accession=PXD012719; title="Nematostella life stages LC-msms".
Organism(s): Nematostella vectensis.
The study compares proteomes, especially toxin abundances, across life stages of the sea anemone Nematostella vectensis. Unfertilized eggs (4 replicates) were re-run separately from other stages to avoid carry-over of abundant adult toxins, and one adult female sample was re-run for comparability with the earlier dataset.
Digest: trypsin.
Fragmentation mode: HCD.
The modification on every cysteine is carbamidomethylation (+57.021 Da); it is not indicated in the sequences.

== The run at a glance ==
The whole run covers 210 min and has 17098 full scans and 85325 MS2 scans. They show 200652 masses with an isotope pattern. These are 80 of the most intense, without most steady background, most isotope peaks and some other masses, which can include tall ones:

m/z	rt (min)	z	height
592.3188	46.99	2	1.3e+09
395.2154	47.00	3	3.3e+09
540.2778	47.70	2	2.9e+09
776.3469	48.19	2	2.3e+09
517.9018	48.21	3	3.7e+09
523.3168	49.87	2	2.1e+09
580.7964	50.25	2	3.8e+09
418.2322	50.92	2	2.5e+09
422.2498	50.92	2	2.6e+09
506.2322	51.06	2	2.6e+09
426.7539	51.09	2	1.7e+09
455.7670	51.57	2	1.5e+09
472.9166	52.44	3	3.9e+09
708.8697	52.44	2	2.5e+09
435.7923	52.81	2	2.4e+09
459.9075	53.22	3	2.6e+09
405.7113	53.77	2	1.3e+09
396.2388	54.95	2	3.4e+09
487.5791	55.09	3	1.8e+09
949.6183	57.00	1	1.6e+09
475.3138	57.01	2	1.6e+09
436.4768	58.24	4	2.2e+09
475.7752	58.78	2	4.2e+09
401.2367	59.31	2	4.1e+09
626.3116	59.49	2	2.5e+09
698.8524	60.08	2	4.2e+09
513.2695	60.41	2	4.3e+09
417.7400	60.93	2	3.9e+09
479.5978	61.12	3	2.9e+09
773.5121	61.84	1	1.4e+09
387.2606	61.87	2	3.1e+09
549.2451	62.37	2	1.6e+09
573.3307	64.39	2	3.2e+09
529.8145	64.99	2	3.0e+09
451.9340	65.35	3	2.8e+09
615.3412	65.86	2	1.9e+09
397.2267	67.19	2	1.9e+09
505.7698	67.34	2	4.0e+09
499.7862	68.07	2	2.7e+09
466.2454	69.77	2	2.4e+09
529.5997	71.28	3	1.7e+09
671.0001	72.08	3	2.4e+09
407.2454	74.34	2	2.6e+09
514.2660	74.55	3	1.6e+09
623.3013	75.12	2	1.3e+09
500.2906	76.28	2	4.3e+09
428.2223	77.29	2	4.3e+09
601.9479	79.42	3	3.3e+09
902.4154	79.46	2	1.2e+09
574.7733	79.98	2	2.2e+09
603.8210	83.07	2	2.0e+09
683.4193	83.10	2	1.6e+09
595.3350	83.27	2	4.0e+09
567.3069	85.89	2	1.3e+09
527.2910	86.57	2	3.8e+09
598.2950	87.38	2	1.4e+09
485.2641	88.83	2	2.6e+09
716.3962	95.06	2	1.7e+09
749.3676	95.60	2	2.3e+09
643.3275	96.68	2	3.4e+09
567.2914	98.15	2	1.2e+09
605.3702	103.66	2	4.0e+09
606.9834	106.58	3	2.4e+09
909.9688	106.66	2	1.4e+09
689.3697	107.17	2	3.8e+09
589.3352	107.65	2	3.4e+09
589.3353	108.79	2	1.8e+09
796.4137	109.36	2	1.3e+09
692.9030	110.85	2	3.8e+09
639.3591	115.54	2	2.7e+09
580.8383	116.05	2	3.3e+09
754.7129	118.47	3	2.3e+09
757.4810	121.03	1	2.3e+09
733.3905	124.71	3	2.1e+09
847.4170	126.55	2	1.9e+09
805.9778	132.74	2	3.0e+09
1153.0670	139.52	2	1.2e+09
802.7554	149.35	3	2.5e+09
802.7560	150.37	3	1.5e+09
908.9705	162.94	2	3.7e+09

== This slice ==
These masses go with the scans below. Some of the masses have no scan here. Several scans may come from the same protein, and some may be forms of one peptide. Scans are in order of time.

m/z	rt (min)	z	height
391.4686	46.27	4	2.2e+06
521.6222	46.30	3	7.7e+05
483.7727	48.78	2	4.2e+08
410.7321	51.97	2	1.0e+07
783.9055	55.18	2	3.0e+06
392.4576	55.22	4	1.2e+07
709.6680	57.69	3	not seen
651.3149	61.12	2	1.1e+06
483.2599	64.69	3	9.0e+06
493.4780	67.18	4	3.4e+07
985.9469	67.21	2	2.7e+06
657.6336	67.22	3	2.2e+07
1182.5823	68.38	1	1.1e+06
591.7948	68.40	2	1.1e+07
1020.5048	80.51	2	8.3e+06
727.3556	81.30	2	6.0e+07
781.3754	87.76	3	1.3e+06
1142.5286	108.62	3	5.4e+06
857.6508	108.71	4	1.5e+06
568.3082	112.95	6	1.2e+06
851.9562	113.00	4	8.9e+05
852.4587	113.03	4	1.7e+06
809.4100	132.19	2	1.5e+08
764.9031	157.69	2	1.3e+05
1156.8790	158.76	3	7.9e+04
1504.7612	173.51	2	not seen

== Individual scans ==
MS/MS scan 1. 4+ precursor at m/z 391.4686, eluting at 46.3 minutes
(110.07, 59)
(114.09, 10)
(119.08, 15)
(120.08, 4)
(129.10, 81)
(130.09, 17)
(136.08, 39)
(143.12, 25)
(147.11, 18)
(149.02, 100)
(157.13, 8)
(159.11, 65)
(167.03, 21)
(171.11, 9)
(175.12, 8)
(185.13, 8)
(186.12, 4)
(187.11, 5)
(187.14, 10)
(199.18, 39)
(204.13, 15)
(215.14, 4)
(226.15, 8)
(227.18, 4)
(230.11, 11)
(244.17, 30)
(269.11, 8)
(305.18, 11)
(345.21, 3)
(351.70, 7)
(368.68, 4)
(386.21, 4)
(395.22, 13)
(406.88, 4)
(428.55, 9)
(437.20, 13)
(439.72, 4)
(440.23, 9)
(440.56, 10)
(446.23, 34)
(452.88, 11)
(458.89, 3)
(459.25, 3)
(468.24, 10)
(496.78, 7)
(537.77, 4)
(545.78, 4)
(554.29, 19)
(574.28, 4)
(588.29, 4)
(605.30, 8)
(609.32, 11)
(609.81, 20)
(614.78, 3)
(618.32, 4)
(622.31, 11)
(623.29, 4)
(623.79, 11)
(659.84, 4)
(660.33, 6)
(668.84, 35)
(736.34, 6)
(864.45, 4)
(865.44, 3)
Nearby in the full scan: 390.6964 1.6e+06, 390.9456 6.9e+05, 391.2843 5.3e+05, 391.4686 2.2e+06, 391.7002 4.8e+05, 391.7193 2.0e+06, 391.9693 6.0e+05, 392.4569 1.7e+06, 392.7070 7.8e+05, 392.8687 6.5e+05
Ions assigned: 129.10 [y1-H2O+]; 199.18 [a2+]; 136.08 [Imm-Y]; 668.84 [y11++]; 446.23 [y11+++]; 244.17 [y2+]; 609.81 [y10-NH3++]; 554.29 [y9++]; 147.11 [y1+]; 130.09 [y1-NH3+]; 622.31 [y5+]; 609.32 [y10-H2O++]; 440.56 [b11+++]; 226.15 [y2-H2O+]; 605.30 [y5-NH3+]; 496.78 [y8++]; 660.33 [y11-NH3++]; 545.78 [y9-NH3++]; 659.84 [y11-H2O++]; 864.45 [y7+]; 618.32 [y10++]; 227.18 [b2+]; 345.21 [y3+]; 459.25 [y4+]
Sequence: LITQDKNKYNTPK (secure, 99%)
From: Large ribosomal subunit protein uL18 (NEMVEDRAFT_v1g236834, A7S1I9)

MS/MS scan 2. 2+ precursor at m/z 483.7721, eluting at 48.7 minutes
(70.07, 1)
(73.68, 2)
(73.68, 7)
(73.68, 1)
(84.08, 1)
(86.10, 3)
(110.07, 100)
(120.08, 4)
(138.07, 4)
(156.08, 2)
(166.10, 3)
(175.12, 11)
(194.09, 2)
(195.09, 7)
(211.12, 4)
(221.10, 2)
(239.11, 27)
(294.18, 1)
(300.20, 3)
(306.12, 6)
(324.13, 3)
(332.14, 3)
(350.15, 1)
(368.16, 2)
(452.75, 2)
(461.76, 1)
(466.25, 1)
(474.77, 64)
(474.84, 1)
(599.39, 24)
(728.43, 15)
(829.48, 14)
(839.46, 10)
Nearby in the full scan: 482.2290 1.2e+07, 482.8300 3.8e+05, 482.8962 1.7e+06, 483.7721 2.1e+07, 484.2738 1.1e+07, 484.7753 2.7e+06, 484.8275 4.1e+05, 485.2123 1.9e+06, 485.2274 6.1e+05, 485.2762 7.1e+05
Ions assigned: none made
Sequence: unknown

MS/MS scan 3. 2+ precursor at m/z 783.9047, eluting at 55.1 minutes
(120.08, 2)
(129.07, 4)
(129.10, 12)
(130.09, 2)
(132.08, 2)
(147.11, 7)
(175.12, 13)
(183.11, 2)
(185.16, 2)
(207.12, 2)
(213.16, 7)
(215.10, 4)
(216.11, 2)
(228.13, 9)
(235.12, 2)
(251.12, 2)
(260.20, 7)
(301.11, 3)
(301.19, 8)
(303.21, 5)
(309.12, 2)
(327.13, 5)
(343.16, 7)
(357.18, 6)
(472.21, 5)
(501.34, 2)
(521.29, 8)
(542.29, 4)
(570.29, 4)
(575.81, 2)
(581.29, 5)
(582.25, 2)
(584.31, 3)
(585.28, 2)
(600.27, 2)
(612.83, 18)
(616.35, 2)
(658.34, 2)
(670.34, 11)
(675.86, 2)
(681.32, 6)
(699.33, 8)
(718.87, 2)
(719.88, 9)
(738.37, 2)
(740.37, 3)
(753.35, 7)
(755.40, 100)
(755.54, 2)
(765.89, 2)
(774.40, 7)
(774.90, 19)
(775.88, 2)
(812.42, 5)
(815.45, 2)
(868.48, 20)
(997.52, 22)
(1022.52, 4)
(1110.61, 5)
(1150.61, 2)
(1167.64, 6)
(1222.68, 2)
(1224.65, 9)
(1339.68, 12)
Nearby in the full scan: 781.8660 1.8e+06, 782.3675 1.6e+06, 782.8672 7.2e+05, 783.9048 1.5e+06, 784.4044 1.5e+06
Ions assigned: 755.40 [y6+]; 997.52 [y8+]; 868.48 [y7+]; 774.90 [precursor-H2O++]; 612.83 [y11++]; 175.12 [y1+]; 1339.68 [y12+]; 670.34 [y12++]; 1224.65 [y11+]; 719.88 [y13++]; 228.13 [b3+]; 521.29 [y4+]; 699.33 [b8+]; 343.16 [b4+]; 1167.64 [y10+]; 681.32 [b8-H2O+]; 357.18 [int(GGLE)]; 303.21 [y2+]; 1110.61 [y9+]; 812.42 [b9+]; 581.29 [int(PHSMK)]; 129.07 [b2+]; 542.29 [a7+]; 215.10 [int(VD)]; 570.29 [b7+]; 235.12 [int(PH)]; 1150.61 [y10-NH3+]; 658.34 [y5+]; 575.81 [y10-NH3++]; 207.12 [int(PH-CO)]; 738.37 [y6-NH3+]
Sequence: GAVDGGLEIPHSMKR (secure, 99%)
From: Large ribosomal subunit protein uL18 (NEMVEDRAFT_v1g236834, A7S1I9)

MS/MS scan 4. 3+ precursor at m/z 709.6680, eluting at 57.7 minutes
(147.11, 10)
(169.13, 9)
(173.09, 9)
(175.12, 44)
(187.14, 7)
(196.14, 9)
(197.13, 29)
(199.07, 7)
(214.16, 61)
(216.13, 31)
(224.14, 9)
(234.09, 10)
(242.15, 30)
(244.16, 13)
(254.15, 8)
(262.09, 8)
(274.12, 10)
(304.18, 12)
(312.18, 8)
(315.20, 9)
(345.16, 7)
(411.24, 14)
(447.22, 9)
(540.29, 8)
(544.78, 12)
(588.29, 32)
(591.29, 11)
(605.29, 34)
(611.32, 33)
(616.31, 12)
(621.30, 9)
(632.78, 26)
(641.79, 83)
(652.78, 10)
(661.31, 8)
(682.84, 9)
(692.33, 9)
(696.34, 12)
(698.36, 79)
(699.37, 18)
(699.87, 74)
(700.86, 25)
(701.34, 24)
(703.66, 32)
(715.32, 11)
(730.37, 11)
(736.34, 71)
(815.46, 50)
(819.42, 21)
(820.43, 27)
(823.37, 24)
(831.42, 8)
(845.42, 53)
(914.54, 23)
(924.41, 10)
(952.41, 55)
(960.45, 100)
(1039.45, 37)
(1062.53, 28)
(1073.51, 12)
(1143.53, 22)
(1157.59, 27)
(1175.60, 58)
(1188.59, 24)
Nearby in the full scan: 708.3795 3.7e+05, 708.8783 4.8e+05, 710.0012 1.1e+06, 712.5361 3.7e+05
Ions assigned: 960.45 [y8+]; 641.79 [b11++]; 698.36 [y6+]; 736.34 [b6+]; 952.41 [b8+]; 845.42 [y7+]; 175.12 [y1+]; 1039.45 [b9+]; 611.32 [y5+]; 588.29 [y10++]; 703.66 [precursor-H2O+++]; 216.13 [int(SK)]; 632.78 [b11-H2O++]; 823.37 [b7+]; 411.24 [y3+]; 544.78 [y9++]; 304.18 [b2+]; 696.34 [y12++]; 715.32 [b12++]; 621.30 [b5+]; 312.18 [y2+]; 540.29 [y4+]
Sequence: RFPGYDSESKDFSAEVHR (secure, 99%)
From: Large ribosomal subunit protein uL18 (NEMVEDRAFT_v1g236834, A7S1I9)

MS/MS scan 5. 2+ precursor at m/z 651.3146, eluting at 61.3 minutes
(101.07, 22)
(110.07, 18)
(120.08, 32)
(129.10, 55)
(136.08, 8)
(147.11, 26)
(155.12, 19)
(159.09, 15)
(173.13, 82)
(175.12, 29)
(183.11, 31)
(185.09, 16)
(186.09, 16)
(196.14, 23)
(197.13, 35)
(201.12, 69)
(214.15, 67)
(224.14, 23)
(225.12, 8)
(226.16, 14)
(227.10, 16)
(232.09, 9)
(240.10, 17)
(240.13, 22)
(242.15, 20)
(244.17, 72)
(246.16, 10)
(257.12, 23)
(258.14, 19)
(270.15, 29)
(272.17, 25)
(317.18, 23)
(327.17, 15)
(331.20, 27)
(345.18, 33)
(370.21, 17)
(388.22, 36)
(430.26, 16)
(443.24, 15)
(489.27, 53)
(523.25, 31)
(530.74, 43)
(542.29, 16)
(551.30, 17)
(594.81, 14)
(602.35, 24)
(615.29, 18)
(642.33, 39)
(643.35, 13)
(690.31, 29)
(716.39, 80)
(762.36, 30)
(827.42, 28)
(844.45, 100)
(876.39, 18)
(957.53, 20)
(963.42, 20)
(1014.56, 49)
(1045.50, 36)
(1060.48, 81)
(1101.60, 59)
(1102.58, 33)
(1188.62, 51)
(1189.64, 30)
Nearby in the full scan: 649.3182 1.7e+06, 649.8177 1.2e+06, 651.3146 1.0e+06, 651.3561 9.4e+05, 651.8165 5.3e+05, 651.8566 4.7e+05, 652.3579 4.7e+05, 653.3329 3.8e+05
Ions assigned: 1060.48 [y10+]; 214.15 [a2+]; 530.74 [y10++]; 690.31 [y7+]; 175.12 [y1+]; 224.14 [b2-H2O+]; 101.07 [a1+]; 963.42 [y9+]; 242.15 [b2+]; 876.39 [y8+]; 615.29 [y6-H2O+]; 159.09 [Imm-W]; 246.16 [y2+]; 225.12 [b2-NH3+]
Sequence: QLPSWGSGNEAR (secure, 99%)
From: Lamin (NEMVEDRAFT_v1g170348, A7SGD1)

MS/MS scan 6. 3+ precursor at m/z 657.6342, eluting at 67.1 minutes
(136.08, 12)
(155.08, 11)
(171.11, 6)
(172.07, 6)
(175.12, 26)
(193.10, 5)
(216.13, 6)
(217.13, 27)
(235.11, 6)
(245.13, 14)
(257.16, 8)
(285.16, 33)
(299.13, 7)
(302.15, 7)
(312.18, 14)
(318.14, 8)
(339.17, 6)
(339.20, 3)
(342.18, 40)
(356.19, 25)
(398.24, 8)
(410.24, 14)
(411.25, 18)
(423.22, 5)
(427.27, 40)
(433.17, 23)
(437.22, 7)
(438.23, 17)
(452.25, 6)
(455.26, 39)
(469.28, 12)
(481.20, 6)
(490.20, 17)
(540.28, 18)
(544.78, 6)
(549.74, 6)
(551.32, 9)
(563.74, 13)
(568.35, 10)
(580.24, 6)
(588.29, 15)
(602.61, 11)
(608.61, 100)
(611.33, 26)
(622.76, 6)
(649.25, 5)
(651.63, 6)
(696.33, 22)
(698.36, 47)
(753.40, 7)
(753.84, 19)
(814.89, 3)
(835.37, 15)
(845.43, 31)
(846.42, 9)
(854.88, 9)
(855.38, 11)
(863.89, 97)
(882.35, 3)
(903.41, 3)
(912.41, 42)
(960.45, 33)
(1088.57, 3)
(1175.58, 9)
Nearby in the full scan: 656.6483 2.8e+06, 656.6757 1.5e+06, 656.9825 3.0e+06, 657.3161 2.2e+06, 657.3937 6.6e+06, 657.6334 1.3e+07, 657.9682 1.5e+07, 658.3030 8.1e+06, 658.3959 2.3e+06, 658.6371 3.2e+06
Relative to scan 4, the neutral mass is about 156.10 Da lighter. Recurring here: that scan's y4+, y5+, y6+, y7+, y8+, y9++, y10++ and y12++. Moved by the same mass, divided by the ion's charge: scan 4's b6+ to 580.24 (b5+ here), b11++ to 563.74 (b10++ here).
Ions assigned: 608.61 [y16+++]; 863.89 [y15++]; 698.36 [y6+]; 912.41 [y16++]; 960.45 [y8+]; 845.43 [y7+]; 217.13 [a2+]; 611.33 [y5+]; 175.12 [y1+]; 433.17 [int(PGYD)]; 696.33 [y12++]; 753.84 [y13++]; 540.28 [y4+]; 411.25 [y3+]; 835.37 [y14++]; 588.29 [y10++]; 312.18 [y2+]; 245.13 [b2+]; 563.74 [b10++]; 136.08 [Imm-Y]; 155.08 [int(PG)]; 855.38 [y15-H2O++ iso1]; 854.88 [y15-H2O++]; 1175.58 [y10+]; 318.14 [int(PGY)]; 302.15 [b3+]; 580.24 [b5+]; 544.78 [y9++]; 651.63 [precursor-H2O+++]; 216.13 [int(SK)]; 235.11 [int(FS)]; 649.25 [int(PGYDSE)]; 423.22 [y7++]; 903.41 [y16-H2O++]
Sequence: FPGYDSESKDFSAEVHR (secure, 99%)
From: Large ribosomal subunit protein uL18 (NEMVEDRAFT_v1g236834, A7S1I9)

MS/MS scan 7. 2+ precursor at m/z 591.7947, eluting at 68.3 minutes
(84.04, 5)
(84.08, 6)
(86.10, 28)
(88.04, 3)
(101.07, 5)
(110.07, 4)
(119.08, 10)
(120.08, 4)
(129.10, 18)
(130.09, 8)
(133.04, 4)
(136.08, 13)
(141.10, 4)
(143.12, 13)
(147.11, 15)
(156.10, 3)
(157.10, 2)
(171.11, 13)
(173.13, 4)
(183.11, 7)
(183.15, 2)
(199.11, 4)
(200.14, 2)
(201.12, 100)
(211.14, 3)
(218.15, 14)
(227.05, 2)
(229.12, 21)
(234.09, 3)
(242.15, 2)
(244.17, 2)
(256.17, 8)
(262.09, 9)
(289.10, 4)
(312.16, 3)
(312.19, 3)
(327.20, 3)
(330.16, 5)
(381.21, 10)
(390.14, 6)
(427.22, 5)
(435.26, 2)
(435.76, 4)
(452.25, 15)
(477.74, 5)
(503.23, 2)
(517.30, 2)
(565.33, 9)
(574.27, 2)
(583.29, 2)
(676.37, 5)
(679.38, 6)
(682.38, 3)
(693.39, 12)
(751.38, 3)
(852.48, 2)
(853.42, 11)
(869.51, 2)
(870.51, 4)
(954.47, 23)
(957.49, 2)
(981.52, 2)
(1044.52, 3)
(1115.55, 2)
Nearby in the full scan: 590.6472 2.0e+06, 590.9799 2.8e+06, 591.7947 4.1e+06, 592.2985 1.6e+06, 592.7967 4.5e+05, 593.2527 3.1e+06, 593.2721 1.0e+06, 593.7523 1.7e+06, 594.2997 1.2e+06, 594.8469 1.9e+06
Ions assigned: 201.12 [a2+]; 86.10 [Imm-L/I]; 954.47 [y8+]; 229.12 [b2+]; 129.10 [y1-H2O+]; 147.11 [y1+]; 452.25 [y4+]; 218.15 [y2+]; 136.08 [Imm-Y]; 693.39 [y6+]; 853.42 [y7+]; 381.21 [y3+]; 262.09 [int(TC)]; 565.33 [y5+]; 130.09 [y1-NH3+]; 390.14 [int(TCQ)]; 84.08 [Imm-K-NH3]; 427.22 [y7++]; 477.74 [y8++]; 330.16 [b3+]; 101.07 [Imm-Q]; 84.04 [Imm-Q-NH3]; 676.37 [y6-NH3+]; 289.10 [int(CQ)]; 133.04 [Imm-C(cam)]; 88.04 [a1+]; 312.16 [b3-H2O+]; 234.09 [int(TC-CO)]; 503.23 [int(ITCQ)]; 242.15 [int(QI)]; 200.14 [y2-H2O+]
Sequence: DITCQIAYAK (secure, 99%)
From: Large ribosomal subunit protein uL18 (NEMVEDRAFT_v1g236834, A7S1I9)

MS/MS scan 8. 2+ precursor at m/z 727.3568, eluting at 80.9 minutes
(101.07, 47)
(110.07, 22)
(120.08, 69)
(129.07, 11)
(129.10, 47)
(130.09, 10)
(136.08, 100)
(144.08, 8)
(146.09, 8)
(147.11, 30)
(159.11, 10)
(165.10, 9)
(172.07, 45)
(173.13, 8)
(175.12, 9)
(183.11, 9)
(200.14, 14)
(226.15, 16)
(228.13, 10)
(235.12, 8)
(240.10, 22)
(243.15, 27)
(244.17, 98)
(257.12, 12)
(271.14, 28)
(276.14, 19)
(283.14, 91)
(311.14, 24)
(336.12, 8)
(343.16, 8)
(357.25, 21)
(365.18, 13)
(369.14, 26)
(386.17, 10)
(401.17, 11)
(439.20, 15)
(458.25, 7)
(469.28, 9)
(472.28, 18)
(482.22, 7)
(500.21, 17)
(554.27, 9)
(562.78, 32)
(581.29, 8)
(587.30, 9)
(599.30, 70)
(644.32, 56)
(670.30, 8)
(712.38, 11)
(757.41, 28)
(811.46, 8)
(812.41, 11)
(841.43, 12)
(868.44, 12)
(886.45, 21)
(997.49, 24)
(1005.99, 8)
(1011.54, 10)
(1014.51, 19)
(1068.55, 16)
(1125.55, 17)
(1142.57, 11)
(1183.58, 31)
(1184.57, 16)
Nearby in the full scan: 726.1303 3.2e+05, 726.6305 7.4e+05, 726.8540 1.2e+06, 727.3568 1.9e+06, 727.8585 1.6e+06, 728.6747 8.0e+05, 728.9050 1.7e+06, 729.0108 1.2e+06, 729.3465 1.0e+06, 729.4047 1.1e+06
Ions assigned: 599.30 [y5+]; 129.10 [y1-H2O+]; 172.07 [b2+]; 1183.58 [y11+]; 147.11 [y1+]; 271.14 [b3+]; 243.15 [a3+]; 110.07 [Imm-H]; 500.21 [b6+]; 1068.55 [y10+]; 365.18 [y3+]; 841.43 [y7+]; 712.38 [y6+]; 228.13 [int(GGL)]; 386.17 [b4+]; 130.09 [y1-NH3+]; 144.08 [a2+]; 581.29 [y5-H2O+]; 343.16 [int(AVDG)]
Sequence: [+43.0058]-GAVDGGLEIPHSMK (favoured, 80%)
From: Large ribosomal subunit protein uL18 (NEMVEDRAFT_v1g236834, A7S1I9), if the peptide is right
Likely interfering peptide: YFQQEIGDDLPK (2+), giving 244.17 [y2+]; 311.14 [b2+]; 357.25 [y3+]; 439.20 [b3+]; 472.28 [y4+]; 587.30 [y5+]; 644.32 [y6+]; 757.41 [y7+]; 886.45 [y8+]; 1014.51 [y9+]; 1142.57 [y10+]

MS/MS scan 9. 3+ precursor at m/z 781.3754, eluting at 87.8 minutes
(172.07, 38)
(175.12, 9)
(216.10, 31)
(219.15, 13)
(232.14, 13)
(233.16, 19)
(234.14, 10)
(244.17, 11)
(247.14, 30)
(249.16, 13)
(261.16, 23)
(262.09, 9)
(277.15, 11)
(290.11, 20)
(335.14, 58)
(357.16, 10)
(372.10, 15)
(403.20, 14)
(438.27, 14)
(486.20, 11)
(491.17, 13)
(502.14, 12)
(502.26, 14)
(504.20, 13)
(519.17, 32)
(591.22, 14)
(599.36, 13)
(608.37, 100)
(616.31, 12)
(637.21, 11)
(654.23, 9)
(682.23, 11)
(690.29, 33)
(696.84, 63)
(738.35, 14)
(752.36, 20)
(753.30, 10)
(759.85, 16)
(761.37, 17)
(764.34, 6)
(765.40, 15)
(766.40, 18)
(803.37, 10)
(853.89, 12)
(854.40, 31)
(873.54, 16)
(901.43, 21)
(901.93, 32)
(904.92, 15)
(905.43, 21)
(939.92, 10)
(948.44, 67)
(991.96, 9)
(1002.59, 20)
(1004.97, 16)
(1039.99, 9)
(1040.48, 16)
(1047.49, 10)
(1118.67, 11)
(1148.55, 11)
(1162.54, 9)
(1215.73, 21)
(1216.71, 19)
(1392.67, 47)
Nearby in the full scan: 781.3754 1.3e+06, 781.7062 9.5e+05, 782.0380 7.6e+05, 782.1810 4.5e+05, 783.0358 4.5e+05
Ions assigned: 261.16 [b2+]; 233.16 [a2+]; 759.85 [y14++]; 232.14 [y2+]; 853.89 [y16++]; 803.37 [y15++]; 991.96 [y18++]; 175.12 [y1+]
Sequence: IFVEFTSPDETDKATSNLDGR (probable, 90%)
From: RRM domain-containing protein (NEMVEDRAFT_v1g89765, A7RQK4)

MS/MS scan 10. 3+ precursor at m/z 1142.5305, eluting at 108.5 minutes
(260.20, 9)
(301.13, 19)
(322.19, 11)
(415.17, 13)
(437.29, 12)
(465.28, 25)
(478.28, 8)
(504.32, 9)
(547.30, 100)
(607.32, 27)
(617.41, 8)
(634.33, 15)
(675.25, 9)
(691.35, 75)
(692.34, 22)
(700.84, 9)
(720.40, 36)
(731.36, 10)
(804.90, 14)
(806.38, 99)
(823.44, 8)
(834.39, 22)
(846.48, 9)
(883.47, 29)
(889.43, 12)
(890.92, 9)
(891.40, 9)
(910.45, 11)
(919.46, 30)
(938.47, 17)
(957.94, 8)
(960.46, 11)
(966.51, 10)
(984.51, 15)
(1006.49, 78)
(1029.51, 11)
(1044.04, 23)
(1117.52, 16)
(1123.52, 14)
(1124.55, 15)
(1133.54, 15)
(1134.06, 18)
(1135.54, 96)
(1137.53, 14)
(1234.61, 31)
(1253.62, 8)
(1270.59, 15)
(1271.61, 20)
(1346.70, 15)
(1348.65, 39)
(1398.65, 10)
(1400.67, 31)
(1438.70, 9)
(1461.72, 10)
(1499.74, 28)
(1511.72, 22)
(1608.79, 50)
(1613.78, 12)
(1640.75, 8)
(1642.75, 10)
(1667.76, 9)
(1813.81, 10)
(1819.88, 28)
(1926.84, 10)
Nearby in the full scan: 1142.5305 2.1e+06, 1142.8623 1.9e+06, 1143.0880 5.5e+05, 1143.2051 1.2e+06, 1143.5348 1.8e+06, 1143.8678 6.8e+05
Ions assigned: 547.30 [y5+]; 806.38 [y8+]; 1135.54 [y11+]; 1006.49 [y10+]; 691.35 [y7+]; 1348.65 [y13+]; 720.40 [b6+]; 1234.61 [y12+]; 1400.67 [b12+]; 919.46 [y9+]; 883.47 [b7+]; 1499.74 [b13+]; 607.32 [b5+]; 1511.72 [y14+]; 1117.52 [y11-H2O+]; 984.51 [b8+]; 634.33 [y6+]; 1613.78 [b14+]; 322.19 [y2+]; 966.51 [b8-H2O+]; 1926.84 [y18+]; 700.84 [b12++]; 1253.62 [b11-H2O+]; 478.28 [b4+]; 957.94 [b17++]; 1640.75 [y15+]
Sequence: LNLHEIYTGTEEVNGDEYNVESIDGSPGAFR (secure, 99%)
From: Large ribosomal subunit protein uL18 (NEMVEDRAFT_v1g236834, A7S1I9)

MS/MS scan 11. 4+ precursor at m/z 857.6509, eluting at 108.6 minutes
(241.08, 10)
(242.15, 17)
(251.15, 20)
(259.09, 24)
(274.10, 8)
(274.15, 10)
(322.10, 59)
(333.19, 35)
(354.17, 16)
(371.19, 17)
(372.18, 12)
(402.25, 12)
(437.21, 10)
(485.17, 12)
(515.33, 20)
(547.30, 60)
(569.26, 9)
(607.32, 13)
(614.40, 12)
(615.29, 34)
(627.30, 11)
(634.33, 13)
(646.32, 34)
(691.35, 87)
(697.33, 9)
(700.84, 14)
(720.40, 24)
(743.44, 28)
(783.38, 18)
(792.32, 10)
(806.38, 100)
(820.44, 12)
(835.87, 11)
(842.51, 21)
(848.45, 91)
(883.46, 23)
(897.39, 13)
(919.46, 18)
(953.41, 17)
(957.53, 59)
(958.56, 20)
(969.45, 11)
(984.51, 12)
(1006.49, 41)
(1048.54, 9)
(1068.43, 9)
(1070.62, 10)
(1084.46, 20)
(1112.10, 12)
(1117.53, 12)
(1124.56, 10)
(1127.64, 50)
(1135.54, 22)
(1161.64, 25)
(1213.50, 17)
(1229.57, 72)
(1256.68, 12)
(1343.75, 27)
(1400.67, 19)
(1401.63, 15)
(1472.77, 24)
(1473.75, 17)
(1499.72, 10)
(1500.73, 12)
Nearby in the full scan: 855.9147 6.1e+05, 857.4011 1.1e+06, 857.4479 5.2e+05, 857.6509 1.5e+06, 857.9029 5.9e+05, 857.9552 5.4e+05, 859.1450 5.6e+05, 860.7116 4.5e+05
Ions assigned: 806.38 [y8+]; 691.35 [y7+]; 547.30 [y5+]; 1006.49 [y10+]; 720.40 [b6+]; 883.46 [b7+]; 1135.54 [y11+]; 1400.67 [b12+]; 919.46 [y9+]; 1401.63 [y26-NH3++]; 700.84 [b12++]; 634.33 [y6+]; 607.32 [b5+]; 1500.73 [b13+ iso1]; 1117.53 [y11-H2O+]; 984.51 [b8+]; 627.30 [b11-H2O++]; 274.15 [y5++]; 1499.72 [b13+]; 1124.56 [b10-H2O+]
Sequence: LNLHEIYTGTEEVNGDEYNVESIDGSPGAFR picked at isotope +2 (favoured, 75%) / LNLHEIYTGTEEVN[+0.9840]GDEYNVESIDGSPGAFR picked at isotope +1 (outside chance, 15%)
The extra dalton could be deamidation or an isotope peak.
From: Large ribosomal subunit protein uL18 (NEMVEDRAFT_v1g236834, A7S1I9)

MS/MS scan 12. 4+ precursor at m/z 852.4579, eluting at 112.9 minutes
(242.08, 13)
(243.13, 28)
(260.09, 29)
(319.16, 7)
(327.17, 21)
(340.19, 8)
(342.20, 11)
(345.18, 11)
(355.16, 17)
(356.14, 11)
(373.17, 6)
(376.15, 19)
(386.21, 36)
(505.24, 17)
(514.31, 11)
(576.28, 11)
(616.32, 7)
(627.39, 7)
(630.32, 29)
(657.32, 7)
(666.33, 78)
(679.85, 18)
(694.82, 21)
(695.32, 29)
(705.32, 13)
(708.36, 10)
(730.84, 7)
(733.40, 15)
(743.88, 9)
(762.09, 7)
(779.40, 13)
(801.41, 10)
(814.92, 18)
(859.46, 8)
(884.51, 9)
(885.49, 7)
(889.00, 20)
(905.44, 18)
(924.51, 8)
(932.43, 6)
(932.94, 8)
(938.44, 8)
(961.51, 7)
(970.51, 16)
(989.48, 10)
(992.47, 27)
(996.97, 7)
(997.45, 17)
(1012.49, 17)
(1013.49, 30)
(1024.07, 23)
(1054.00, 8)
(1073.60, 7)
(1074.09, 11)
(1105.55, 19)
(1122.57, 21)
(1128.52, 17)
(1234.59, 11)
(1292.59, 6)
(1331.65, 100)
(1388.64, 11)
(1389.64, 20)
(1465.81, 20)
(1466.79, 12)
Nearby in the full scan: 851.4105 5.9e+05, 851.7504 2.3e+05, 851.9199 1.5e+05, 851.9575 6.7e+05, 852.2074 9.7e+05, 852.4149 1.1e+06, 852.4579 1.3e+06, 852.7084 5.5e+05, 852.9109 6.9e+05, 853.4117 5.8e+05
Ions assigned: 386.21 [y4+]; 630.32 [b13++]; 1024.07 [y20++]; 1122.57 [b12+]; 889.00 [y16++]; 1465.81 [y13+]; 1105.55 [b12-NH3+]; 679.85 [b14++]; 814.92 [b18++]; 505.24 [b11++]; 970.51 [b21++]; 733.40 [y13++]; 779.40 [b17++]; 1074.09 [y21++ iso1]; 356.14 [int(PEE)]; 514.31 [y5+]; 708.36 [b15++]; 743.88 [b16++]; 924.51 [y17++]; 340.19 [int(LPE)]; 938.44 [b10+]; 627.39 [y6+]; 961.51 [b21-H2O++]; 1073.60 [y21++]
Sequence: KGHAAGGPFDAIHVGAAAPTLPEELLEQLKPGGR picked at isotope +2 (probable, 90%)
From: Protein-L-isoaspartate(D-aspartate) O-methyltransferase (NEMVEDRAFT_v1g203274, A7RWP0)

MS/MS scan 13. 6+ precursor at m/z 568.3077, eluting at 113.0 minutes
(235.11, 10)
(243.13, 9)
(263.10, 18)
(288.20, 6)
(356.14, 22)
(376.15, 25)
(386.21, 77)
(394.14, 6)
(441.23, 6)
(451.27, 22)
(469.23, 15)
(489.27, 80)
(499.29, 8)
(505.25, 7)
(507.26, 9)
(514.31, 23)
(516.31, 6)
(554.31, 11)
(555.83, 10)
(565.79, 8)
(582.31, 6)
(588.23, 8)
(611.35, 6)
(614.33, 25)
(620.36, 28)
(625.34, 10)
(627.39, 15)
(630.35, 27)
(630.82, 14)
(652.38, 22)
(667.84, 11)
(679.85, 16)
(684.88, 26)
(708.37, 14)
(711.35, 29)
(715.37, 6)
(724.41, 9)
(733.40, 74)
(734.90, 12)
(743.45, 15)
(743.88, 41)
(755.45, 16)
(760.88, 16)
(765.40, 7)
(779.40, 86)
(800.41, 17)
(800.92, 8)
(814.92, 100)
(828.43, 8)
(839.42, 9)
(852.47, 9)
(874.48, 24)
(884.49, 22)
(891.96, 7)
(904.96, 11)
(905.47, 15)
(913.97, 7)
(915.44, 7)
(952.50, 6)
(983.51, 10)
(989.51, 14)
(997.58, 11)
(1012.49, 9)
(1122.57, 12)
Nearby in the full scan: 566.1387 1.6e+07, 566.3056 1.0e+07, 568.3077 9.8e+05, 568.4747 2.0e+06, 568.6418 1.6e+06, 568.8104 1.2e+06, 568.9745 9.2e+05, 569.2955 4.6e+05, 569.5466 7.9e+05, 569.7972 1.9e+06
Ions assigned: 814.92 [b18++]; 779.40 [b17++]; 489.27 [y13+++]; 386.21 [y4+]; 733.40 [y13++]; 743.88 [b16++]; 711.35 [int(PEELLE)]; 620.36 [y11++]; 684.88 [y12++]; 514.31 [y5+]; 884.49 [y8+]; 356.14 [int(PEE)]; 263.10 [int(FD)]; 679.85 [b14++]; 755.45 [y7+]; 627.39 [y6+]; 905.47 [b20-H2O++ iso1]; 469.23 [int(LPEE)]; 708.37 [b15++]; 1122.57 [b12+]; 904.96 [b20-H2O++]; 997.58 [y9+]; 555.83 [y10++]; 235.11 [int(FD-CO)]; 243.13 [int(EL)]; 499.29 [y9++]; 505.25 [b11++]; 913.97 [b20++]; 582.31 [int(PEELL)]; 611.35 [y11-H2O++]; 441.23 [int(TLPE)]
Sequence: KGHAAGGPFDAIHVGAAAPTLPEELLEQLKPGGR (secure, 99%)
From: Protein-L-isoaspartate(D-aspartate) O-methyltransferase (NEMVEDRAFT_v1g203274, A7RWP0)

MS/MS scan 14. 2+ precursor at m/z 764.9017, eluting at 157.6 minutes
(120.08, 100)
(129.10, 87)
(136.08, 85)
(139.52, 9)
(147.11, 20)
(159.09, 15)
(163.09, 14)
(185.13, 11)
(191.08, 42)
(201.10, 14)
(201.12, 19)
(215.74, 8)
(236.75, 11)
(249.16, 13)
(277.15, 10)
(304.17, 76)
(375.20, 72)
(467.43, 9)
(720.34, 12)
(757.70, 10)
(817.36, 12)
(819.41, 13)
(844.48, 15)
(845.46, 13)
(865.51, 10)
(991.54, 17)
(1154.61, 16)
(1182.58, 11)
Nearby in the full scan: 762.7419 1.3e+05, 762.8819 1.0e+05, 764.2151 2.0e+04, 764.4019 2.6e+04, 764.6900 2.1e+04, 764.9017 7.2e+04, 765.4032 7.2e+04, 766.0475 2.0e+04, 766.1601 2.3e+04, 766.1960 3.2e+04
Ions assigned: 120.08 [Imm-F]; 129.10 [y1-H2O+]; 136.08 [Imm-Y]; 304.17 [b2+]; 375.20 [b3+]; 191.08 [b1+]; 147.11 [y1+]; 201.12 [y2-NH3+]; 991.54 [y9+]; 1154.61 [y10+]; 844.48 [y8+]; 163.09 [a1+]; 185.13 [int(IA)]
Sequence: [+43.0058]-FIAYFPDITTVAK (probable, 90%)
From: Isochorismatase-like domain-containing protein (NEMVEDRAFT_v1g159424, A7RJ93)

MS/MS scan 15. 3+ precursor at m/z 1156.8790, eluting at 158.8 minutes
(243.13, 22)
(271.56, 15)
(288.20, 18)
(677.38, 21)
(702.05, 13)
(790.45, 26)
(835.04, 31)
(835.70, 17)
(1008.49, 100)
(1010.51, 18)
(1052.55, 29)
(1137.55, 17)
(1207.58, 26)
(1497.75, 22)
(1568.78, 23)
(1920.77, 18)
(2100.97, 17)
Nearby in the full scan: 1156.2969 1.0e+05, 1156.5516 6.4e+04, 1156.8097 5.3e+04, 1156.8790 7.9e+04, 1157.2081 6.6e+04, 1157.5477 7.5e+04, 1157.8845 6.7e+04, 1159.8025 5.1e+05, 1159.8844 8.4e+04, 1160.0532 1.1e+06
Ions assigned: 1052.55 [y9+]; 790.45 [y7+]; 1568.78 [y14+]; 1497.75 [y13+]; 677.38 [y6+]; 288.20 [y2+]
Sequence: GYGFIEYENQQSANDAIASMNLFDLGGQFLR (uncertain, 60%)
From: RRM domain-containing protein (NEMVEDRAFT_v1g89765, A7RQK4), if the peptide is right

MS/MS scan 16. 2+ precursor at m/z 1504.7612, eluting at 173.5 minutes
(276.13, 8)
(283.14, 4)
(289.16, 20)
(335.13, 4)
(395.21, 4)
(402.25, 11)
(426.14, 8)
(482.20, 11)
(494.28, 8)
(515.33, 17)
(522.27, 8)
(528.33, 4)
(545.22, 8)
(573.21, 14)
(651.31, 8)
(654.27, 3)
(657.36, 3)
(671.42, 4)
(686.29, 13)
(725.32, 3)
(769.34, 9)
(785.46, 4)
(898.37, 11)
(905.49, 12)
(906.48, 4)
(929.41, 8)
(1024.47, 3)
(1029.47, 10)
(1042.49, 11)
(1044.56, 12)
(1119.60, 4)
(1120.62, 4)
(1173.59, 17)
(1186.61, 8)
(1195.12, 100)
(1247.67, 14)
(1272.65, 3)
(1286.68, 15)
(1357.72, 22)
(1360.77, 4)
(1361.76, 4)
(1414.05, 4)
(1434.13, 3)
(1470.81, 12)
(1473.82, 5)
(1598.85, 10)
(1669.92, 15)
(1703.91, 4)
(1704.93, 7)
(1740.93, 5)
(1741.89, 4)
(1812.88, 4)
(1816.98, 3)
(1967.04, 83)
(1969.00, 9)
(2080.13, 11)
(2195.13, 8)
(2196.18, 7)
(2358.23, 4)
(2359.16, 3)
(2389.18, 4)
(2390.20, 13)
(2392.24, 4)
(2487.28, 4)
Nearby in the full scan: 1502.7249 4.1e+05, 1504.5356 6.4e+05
Ions assigned: 1967.04 [y19+]; 1357.72 [y13+]; 289.16 [y3+]; 1173.59 [y11+]; 515.33 [y5+]; 1286.68 [y12+]; 1669.92 [y16+]; 1044.56 [y10+]; 1470.81 [y14+]; 402.25 [y4+]; 2080.13 [y20+]; 1042.49 [b9+]; 1598.85 [y15+]; 522.27 [b5+]; 276.13 [b3+]; 929.41 [b8+]; 2195.13 [y21+]; 651.31 [b6+]; 494.28 [a5+]; 1740.93 [y17+]; 671.42 [y7+]; 785.46 [y8+]; 2487.28 [y23+]; 2358.23 [y22+]; 1024.47 [b9-H2O+]
Sequence: GFAFVEYDLPEAAQLALEQMNGVLLGGR (secure, 99%)
From: RRM domain-containing protein (NEMVEDRAFT_v1g89765, A7RQK4)

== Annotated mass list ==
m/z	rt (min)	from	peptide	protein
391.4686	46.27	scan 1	LITQDKNKYNTPK	Large ribosomal subunit protein uL18 (A7S1I9)
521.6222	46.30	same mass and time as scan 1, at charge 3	LITQDKNKYNTPK	Large ribosomal subunit protein uL18 (A7S1I9)
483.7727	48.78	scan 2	unknown	-
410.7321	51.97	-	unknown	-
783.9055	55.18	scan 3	GAVDGGLEIPHSMKR	Large ribosomal subunit protein uL18 (A7S1I9)
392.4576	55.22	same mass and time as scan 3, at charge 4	GAVDGGLEIPHSMKR	Large ribosomal subunit protein uL18 (A7S1I9)
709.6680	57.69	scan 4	RFPGYDSESKDFSAEVHR	Large ribosomal subunit protein uL18 (A7S1I9)
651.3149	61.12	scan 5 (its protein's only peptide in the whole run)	QLPSWGSGNEAR	Lamin (A7SGD1) (rests on one peptide)
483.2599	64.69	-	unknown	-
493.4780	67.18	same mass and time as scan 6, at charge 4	FPGYDSESKDFSAEVHR	Large ribosomal subunit protein uL18 (A7S1I9)
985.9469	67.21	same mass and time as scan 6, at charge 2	FPGYDSESKDFSAEVHR	Large ribosomal subunit protein uL18 (A7S1I9)
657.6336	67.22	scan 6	FPGYDSESKDFSAEVHR	Large ribosomal subunit protein uL18 (A7S1I9)
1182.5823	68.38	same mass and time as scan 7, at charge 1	DITCQIAYAK	Large ribosomal subunit protein uL18 (A7S1I9)
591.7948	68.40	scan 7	DITCQIAYAK	Large ribosomal subunit protein uL18 (A7S1I9)
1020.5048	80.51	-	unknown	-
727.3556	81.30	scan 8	[+43.0058]-GAVDGGLEIPHSMK (uncertain)	Large ribosomal subunit protein uL18 (A7S1I9), if the peptide is right
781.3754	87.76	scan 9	IFVEFTSPDETDKATSNLDGR	RRM domain-containing protein (A7RQK4)
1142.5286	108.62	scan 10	LNLHEIYTGTEEVNGDEYNVESIDGSPGAFR	Large ribosomal subunit protein uL18 (A7S1I9)
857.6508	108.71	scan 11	LNLHEIYTGTEEVNGDEYNVESIDGSPGAFR picked at isotope +2 (uncertain)	Large ribosomal subunit protein uL18 (A7S1I9)
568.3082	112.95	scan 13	KGHAAGGPFDAIHVGAAAPTLPEELLEQLKPGGR	Protein-L-isoaspartate(D-aspartate) O-methyltransferase (A7RWP0)
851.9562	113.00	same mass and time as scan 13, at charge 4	KGHAAGGPFDAIHVGAAAPTLPEELLEQLKPGGR	Protein-L-isoaspartate(D-aspartate) O-methyltransferase (A7RWP0)
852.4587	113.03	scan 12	KGHAAGGPFDAIHVGAAAPTLPEELLEQLKPGGR picked at isotope +2	Protein-L-isoaspartate(D-aspartate) O-methyltransferase (A7RWP0)
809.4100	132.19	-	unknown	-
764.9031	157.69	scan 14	[+43.0058]-FIAYFPDITTVAK	Isochorismatase-like domain-containing protein (A7RJ93)
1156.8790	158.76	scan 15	GYGFIEYENQQSANDAIASMNLFDLGGQFLR (uncertain)	RRM domain-containing protein (A7RQK4), if the peptide is right
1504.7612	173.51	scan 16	GFAFVEYDLPEAAQLALEQMNGVLLGGR	RRM domain-containing protein (A7RQK4)

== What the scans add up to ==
- Scans 1, 3, 4, 6, 7, 10 and 11: 6 peptides of Large ribosomal subunit protein uL18 (NEMVEDRAFT_v1g236834, A7S1I9). These scans cover residues 36-48, 59-68, 113-143 and 165-196 of its 296 residues. Scan 8 may belong here too.
- Scans 9 and 16: 2 peptides of RRM domain-containing protein (NEMVEDRAFT_v1g89765, A7RQK4). These scans cover residues 106-133 and 460-480 of its 504 residues. Scan 15 may belong here too.